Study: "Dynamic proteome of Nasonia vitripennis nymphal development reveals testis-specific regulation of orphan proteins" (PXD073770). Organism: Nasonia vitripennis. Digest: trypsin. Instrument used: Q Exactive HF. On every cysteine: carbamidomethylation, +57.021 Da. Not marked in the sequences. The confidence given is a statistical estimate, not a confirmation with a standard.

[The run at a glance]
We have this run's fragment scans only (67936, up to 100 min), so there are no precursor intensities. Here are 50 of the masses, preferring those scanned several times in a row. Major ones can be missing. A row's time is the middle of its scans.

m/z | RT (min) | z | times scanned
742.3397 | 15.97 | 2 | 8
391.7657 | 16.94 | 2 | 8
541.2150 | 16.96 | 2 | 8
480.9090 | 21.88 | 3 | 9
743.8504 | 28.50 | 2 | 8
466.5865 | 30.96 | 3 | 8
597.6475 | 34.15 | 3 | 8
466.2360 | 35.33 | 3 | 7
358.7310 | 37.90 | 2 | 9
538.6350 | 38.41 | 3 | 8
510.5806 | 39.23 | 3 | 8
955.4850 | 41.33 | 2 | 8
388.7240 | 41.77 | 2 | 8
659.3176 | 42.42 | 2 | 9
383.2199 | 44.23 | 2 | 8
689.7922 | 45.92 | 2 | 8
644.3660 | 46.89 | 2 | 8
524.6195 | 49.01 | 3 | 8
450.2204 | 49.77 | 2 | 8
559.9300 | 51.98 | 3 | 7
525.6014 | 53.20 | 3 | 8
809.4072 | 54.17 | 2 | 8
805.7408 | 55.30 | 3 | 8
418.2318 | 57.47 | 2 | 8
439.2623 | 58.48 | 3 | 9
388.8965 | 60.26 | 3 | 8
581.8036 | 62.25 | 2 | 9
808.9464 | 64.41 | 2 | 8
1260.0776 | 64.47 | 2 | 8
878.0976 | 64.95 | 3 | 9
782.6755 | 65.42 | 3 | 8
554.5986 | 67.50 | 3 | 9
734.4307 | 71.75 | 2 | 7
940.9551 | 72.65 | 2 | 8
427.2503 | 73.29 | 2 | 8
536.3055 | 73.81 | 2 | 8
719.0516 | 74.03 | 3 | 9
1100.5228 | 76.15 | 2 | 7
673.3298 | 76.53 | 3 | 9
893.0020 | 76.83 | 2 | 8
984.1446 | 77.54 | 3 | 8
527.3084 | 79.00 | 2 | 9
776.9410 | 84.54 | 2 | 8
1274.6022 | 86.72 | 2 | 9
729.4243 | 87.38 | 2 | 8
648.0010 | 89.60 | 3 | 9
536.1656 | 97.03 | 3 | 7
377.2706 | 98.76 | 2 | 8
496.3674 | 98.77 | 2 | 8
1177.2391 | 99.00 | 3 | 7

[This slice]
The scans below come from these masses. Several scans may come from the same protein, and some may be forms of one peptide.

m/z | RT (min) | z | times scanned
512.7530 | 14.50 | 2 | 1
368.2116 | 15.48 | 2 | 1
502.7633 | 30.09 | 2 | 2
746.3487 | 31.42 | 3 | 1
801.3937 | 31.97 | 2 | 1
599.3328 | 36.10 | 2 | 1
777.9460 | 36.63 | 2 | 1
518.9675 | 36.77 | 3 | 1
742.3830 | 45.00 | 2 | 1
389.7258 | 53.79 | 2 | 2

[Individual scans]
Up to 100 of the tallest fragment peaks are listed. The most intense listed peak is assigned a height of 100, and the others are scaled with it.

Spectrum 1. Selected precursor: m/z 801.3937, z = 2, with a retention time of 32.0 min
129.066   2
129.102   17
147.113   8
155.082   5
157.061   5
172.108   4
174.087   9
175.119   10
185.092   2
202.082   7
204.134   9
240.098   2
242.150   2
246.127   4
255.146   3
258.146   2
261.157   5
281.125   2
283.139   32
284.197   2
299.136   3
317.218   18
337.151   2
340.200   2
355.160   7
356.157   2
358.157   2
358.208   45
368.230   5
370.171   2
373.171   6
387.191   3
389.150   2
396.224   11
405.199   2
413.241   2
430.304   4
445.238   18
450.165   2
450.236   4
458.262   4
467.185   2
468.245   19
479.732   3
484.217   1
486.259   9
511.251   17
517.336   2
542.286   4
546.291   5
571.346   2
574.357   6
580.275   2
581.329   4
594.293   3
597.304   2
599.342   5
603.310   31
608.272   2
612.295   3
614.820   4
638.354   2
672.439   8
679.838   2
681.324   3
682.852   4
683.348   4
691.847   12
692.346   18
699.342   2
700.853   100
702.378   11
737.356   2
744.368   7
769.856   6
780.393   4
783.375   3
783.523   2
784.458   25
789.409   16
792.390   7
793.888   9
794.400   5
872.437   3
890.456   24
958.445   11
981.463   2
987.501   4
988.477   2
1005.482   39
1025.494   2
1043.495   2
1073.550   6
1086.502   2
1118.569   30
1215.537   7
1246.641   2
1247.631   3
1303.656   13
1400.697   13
Peak assignments: 147.113 = y1 +K, 204.134 = y2 +G, 261.157 = y3 +G, 358.208 = y4 +P, 445.238 = y5 +S, 546.291 = y6 +T, 603.310 = y7 +G, 702.378 = y8 +V, 789.409 = y9 +S, 890.456 = y10 +T, 1005.482 = y11 +D, 1118.569 = y12 +L, 1246.641 = y13 +Q, 1303.656 = y14 +G, 1400.697 = y15 +P, 700.853 = y15^2+, 744.368 = y16^2+ +S, 202.082 = b2 +NS, 299.136 = b3 +P, 356.157 = b4 +G, 484.217 = b5 +Q, 597.304 = b6 +L, 129.102 = y1-18, 340.200 = y4-18, 872.437 = y10-18, 614.820 = y13-18^2+, 691.847 = y15-18^2+, 692.346 = y15-17^2+, 281.125 = b3-18, 467.185 = b5-17, 580.275 = b6-17, 981.463 = b10-18, 174.087 = a2, 792.390 = precursor-18^2+, 155.082 = int PG, 185.092 = int SP, 242.150 = int QL, 258.146 = int VGT, 283.139 = int PGQ, 370.171 = int SPGQ, 396.224 = int PGQL, 511.251 = int PGQLD, 612.295 = int PGQLDT
Putative IDs:
* NSPGQLDTSVGTSPGGK (confident, 99%)

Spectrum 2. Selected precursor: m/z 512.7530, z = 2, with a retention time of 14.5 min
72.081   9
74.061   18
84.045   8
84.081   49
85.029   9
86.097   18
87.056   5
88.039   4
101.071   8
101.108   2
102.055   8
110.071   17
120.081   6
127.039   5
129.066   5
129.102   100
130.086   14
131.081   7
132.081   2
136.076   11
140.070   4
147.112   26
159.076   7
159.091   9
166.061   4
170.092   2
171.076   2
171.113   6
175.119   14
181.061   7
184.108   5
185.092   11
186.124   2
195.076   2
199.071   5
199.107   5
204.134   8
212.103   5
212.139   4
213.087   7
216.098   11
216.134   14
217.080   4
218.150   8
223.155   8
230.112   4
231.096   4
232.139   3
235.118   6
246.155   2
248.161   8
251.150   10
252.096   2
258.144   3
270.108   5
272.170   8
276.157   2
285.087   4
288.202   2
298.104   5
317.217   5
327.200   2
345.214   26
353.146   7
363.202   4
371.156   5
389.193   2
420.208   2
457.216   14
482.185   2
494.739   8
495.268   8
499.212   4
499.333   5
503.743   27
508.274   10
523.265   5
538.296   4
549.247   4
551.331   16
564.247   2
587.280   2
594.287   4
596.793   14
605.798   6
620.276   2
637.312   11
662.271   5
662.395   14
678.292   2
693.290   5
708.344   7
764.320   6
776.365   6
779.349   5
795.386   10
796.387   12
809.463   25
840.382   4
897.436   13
Peak assignments: 147.112 = y1 +K, 248.161 = y2 +T, 345.214 = y3 +P, 508.274 = y4 +Y, 637.312 = y5 +E, 795.386 = y7 +GT, 230.112 = b2 +QT, 129.102 = y1-18, 130.086 = y1-17, 327.200 = y3-18, 389.193 = y7-18^2+, 212.103 = b2-18, 213.087 = b2-17, 270.108 = b3-17, 371.156 = b4-17, 499.212 = b5-18, 662.271 = b6-18, 101.071 = a1, 503.743 = precursor-18^2+, 74.061 = imm. T, 84.045 = imm. E-18, 84.081 = imm. K-17, 101.108 = imm. K, 102.055 = imm. E, 136.076 = imm. Y
Putative IDs:
* QTGTEYPTK (probable, 90%)

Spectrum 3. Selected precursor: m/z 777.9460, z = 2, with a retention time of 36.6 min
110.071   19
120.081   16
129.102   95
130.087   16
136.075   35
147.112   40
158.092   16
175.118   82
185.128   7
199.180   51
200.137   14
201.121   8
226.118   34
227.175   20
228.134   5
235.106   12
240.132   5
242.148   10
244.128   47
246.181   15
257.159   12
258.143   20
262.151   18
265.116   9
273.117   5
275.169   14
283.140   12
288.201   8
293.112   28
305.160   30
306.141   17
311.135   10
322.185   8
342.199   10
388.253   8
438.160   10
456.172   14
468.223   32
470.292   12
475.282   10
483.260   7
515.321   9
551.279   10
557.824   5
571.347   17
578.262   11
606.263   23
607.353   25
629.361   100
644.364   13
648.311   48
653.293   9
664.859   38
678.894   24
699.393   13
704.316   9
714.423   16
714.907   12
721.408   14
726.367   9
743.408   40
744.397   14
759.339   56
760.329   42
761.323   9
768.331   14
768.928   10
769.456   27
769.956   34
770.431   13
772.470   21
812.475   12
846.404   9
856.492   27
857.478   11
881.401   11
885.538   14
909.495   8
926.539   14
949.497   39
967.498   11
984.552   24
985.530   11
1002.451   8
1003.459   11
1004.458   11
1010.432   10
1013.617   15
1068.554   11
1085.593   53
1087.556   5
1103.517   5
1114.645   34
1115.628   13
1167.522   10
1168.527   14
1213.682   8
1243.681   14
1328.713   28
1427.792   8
Peak assignments: 147.112 = y1 +K, 275.169 = y2 +Q, 388.253 = y3 +L, 475.282 = y4 +S, 629.361 = y6 +PG, 743.408 = y7 +N, 856.492 = y8 +L, 984.552 = y9 +Q, 1085.593 = y10 +T, 1213.682 = y11 +K, 607.353 = y11^2+, 1328.713 = y12 +D, 664.859 = y12^2+, 721.408 = y13^2+ +I, 227.175 = b2 +II, 342.199 = b3 +D, 470.292 = b4 +K, 571.347 = b5 +T, 699.393 = b6 +Q, 812.475 = b7 +L, 926.539 = b8 +N, 129.102 = y1-18, 130.087 = y1-17, 257.159 = y2-18, 258.143 = y2-17, 726.367 = y7-17, 1068.554 = y10-17, 909.495 = b8-17, 199.180 = a2, 768.928 = precursor-18^2+
Putative IDs:
* IIDKTQLNPGSLQK (confident, 99%)

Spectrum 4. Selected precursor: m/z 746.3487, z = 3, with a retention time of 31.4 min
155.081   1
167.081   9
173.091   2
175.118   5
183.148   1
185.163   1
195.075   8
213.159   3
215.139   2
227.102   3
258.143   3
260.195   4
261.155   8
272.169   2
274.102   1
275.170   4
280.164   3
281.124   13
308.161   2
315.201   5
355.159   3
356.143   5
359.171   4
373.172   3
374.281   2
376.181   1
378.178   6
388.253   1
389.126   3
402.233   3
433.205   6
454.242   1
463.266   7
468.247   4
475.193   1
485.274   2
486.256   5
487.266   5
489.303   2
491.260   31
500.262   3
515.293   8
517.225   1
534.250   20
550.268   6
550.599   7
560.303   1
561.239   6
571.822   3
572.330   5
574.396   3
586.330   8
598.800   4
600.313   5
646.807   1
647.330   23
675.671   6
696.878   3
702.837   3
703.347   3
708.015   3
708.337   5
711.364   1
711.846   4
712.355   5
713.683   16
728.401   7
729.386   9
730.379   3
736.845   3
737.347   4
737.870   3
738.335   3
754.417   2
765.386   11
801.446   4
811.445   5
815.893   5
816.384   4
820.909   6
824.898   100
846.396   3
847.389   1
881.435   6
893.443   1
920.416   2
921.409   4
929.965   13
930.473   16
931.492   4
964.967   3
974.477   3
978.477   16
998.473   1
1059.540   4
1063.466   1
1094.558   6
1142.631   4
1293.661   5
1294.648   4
Peak assignments: nothing assigned
Putative IDs: no peptide assigned

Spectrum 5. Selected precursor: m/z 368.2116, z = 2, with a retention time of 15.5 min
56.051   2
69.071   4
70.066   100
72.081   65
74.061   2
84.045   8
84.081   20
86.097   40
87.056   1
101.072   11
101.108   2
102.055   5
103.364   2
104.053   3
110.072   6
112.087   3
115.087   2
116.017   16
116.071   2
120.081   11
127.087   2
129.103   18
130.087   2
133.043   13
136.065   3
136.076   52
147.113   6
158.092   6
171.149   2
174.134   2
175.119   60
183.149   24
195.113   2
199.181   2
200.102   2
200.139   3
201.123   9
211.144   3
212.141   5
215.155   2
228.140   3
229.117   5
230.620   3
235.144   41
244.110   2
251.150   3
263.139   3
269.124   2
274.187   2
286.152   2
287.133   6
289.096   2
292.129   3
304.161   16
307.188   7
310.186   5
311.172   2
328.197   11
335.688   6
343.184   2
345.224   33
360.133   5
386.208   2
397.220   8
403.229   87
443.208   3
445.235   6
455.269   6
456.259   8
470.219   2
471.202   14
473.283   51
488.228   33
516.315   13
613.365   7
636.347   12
Peak assignments: nothing assigned
Putative IDs: none found
Several fragments fit a peptide of similar m/z: KAQCPIVER, 3+, precursor 367.53. Ions: 175.119 = y1, 200.139 = b2, 304.161 = y2, 328.197 = b3, 403.229 = y3, 488.228 = b4, 516.315 = y4, 613.365 = y5

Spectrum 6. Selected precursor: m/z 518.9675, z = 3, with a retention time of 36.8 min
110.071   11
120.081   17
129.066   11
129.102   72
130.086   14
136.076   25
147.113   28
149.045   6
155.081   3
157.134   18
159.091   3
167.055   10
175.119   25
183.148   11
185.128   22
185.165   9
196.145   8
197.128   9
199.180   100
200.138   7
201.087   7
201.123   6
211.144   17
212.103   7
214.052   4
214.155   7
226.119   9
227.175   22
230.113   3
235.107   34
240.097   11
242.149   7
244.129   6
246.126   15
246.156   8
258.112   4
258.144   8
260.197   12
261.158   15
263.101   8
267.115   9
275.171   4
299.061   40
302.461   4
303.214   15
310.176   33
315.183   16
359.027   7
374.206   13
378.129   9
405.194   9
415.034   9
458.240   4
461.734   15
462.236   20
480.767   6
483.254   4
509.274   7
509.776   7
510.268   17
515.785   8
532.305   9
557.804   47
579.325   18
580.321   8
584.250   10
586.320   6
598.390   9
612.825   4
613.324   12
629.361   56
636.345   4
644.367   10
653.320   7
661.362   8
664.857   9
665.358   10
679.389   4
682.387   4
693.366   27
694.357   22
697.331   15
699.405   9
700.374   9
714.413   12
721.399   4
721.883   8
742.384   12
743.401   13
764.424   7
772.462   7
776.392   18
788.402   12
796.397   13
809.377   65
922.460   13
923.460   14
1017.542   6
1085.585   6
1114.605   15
The same neutral mass as scan 3, in a different charge state and at about the same time. Recurring here: that scan's b6, y1, y2, y6, y7, y10, y12^2+ and y13^2+.
Peak assignments: 147.113 = y1 +K, 275.171 = y2 +Q, 532.305 = y5 +GSL, 629.361 = y6 +P, 315.183 = y6^2+, 743.401 = y7 +N, 1085.585 = y10 +TQL, 664.857 = y12^2+ +DK, 721.399 = y13^2+ +I, 227.175 = b2 +II, 699.405 = b6, 129.102 = y1-18, 130.086 = y1-17, 258.144 = y2-17, 682.387 = b6-17, 199.180 = a2, 483.254 = int PGSLQ, 665.358 = y12^2+ isotope
Putative IDs:
* IIDKTQLNPGSLQK (confident, 99%)

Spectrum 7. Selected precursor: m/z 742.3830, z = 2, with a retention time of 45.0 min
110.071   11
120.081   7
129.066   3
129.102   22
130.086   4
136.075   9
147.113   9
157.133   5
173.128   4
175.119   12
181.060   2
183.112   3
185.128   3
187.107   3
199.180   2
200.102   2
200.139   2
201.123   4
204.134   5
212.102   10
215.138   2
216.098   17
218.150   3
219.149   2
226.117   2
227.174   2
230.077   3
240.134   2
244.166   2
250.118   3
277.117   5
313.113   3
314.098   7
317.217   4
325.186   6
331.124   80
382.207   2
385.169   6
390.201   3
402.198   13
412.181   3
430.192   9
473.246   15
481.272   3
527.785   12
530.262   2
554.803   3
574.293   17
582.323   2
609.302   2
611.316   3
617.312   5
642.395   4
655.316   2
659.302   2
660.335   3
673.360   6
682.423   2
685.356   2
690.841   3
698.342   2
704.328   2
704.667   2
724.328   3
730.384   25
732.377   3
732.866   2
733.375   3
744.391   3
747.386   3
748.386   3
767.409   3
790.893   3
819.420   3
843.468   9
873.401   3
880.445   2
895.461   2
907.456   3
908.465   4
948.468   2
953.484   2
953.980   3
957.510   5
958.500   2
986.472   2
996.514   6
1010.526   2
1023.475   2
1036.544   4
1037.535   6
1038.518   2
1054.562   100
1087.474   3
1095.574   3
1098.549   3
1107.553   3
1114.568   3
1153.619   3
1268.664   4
Peak assignments: 175.119 = y1 +R, 473.246 = y4 +PSN, 574.293 = y5 +T, 673.360 = y6 +V, 730.384 = y7 +G, 843.468 = y8 +L, 957.510 = y9 +N, 1054.562 = y10 +P, 527.785 = y10^2+, 1268.664 = y12 +DV, 216.098 = b2 +TN, 331.124 = b3 +D, 430.192 = b4 +V, 1036.544 = y10-18, 1037.535 = y10-17, 313.113 = b3-18, 314.098 = b3-17, 412.181 = b4-18, 402.198 = a4, 733.375 = precursor-18^2+, 173.128 = int VT-28, 183.112 = int VT-18, 201.123 = int VT, 212.102 = int PN, 230.077 = int ND, 325.186 = int PNL, 382.207 = int PNLG, 582.323 = int PNLGVT
Putative IDs:
* TNDVPNLGVTPSNR (probable, 90%)

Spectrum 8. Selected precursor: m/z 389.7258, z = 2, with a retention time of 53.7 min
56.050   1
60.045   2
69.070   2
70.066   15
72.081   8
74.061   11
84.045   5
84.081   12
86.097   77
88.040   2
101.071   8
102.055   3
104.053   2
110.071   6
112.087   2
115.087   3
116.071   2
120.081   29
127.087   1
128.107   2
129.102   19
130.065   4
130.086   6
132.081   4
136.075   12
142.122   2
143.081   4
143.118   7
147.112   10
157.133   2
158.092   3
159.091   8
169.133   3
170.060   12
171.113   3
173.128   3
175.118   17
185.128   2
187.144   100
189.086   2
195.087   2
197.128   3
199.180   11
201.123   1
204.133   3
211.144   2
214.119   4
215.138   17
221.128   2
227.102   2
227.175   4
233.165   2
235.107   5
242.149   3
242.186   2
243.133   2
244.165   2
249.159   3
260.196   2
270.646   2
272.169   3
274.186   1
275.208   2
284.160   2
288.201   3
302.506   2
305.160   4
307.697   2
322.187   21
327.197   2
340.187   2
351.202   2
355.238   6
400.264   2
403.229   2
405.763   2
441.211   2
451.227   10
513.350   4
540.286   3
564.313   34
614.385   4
Peak assignments: nothing assigned
Putative IDs: unknown

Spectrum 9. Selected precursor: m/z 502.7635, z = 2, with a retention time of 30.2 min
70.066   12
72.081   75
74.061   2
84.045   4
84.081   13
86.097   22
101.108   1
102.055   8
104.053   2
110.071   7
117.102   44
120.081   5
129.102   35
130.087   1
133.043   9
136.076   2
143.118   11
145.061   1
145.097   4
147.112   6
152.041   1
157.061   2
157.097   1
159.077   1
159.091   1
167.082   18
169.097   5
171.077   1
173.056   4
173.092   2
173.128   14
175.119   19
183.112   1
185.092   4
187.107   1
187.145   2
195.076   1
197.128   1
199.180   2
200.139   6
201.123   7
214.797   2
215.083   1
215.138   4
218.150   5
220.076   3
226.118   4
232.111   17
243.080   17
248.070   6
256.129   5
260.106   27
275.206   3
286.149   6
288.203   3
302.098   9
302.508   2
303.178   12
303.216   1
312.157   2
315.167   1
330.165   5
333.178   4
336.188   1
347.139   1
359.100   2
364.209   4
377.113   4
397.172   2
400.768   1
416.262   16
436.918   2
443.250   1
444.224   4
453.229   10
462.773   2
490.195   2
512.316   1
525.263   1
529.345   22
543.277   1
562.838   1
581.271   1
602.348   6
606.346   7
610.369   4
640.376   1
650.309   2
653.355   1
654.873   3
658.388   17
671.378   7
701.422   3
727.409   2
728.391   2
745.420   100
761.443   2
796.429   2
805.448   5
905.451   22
Peak assignments: 175.119 = y1 +R, 303.178 = y2 +Q, 416.262 = y3 +I, 529.345 = y4 +L, 658.388 = y5 +E, 745.420 = y6 +S, 905.451 = y7 +C, 453.229 = y7^2+, 260.106 = b2 +VC, 347.139 = b3 +S, 286.149 = y2-17, 512.316 = y4-17, 640.376 = y5-18, 727.409 = y6-18, 728.391 = y6-17, 364.209 = y6-18^2+, 444.224 = y7-18^2+, 232.111 = a2, 220.076 = int CS-28, 248.070 = int CS, 312.157 = int SEL-18, 330.165 = int SEL, 359.100 = int CSE-18, 377.113 = int CSE, 443.250 = int SELI, 490.195 = int CSEL, 72.081 = imm. V, 84.045 = imm. E-18, 86.097 = imm. L/I, 102.055 = imm. E, 133.043 = imm. C(cam)
Putative IDs:
* VCSELIQR (confident, 99%)

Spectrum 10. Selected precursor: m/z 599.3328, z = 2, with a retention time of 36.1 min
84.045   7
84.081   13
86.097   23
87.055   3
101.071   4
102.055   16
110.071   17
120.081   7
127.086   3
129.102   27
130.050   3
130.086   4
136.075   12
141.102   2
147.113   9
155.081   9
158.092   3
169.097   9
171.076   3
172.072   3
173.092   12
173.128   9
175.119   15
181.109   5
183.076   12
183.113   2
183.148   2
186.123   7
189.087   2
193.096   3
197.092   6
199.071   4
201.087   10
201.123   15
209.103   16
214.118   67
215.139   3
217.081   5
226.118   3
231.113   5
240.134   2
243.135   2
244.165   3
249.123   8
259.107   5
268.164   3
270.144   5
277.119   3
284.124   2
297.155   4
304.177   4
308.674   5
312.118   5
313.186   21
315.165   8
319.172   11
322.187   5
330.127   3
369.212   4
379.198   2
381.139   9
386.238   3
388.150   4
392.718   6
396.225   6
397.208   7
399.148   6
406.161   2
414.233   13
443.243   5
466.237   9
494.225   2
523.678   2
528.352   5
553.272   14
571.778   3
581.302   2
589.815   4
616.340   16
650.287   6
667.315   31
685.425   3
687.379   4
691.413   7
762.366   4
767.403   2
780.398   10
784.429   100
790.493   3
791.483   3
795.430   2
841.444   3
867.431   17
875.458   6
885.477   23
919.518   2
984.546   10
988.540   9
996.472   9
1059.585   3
Peak assignments: 175.119 = y1 +R, 616.340 = y6, 308.674 = y6^2+, 687.379 = y7 +A, 784.429 = y8 +P, 392.718 = y8^2+, 885.477 = y9 +T, 443.243 = y9^2+, 984.546 = y10 +V, 214.118 = b2 +VN, 313.186 = b3 +V, 414.233 = b4 +T, 158.092 = y1-17, 767.403 = y8-17, 197.092 = b2-17, 396.225 = b4-18, 397.208 = b4-17, 186.123 = a2, 386.238 = a4, 270.144 = int TPA, 297.155 = int NVT-18, 315.165 = int NVT, 369.212 = int VTPA, 86.097 = imm. L/I, 87.055 = imm. N
Putative IDs:
* VNVTPAPSSIGR (confident, 98%)

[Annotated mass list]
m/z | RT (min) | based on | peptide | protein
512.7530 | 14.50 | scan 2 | QTGTEYPTK | -
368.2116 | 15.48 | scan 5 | no label | -
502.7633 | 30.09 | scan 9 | VCSELIQR | Small ribosomal subunit protein uS10 (A0A7M7GI88)
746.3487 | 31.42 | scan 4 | no label | -
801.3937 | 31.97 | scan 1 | NSPGQLDTSVGTSPGGK | MAP/microtubule affinity-regulating kinase 3 (A0A7M7QTW7)
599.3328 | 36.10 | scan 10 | VNVTPAPSSIGR | MAP/microtubule affinity-regulating kinase 3 (A0A7M7QTW7)
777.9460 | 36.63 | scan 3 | IIDKTQLNPGSLQK | MAP/microtubule affinity-regulating kinase 3 (A0A7M7QTW7)
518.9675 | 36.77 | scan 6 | IIDKTQLNPGSLQK | MAP/microtubule affinity-regulating kinase 3 (A0A7M7QTW7)
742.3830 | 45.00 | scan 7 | TNDVPNLGVTPSNR | MAP/microtubule affinity-regulating kinase 3 (A0A7M7QTW7)
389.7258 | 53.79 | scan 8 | no label | -

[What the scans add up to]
- Scans 1, 3, 6, 7 and 10: 4 peptides of MAP/microtubule affinity-regulating kinase 3 (A0A7M7QTW7). These scans cover residues 283-296, 700-716, 734-745 and 764-777 of its 962 residues.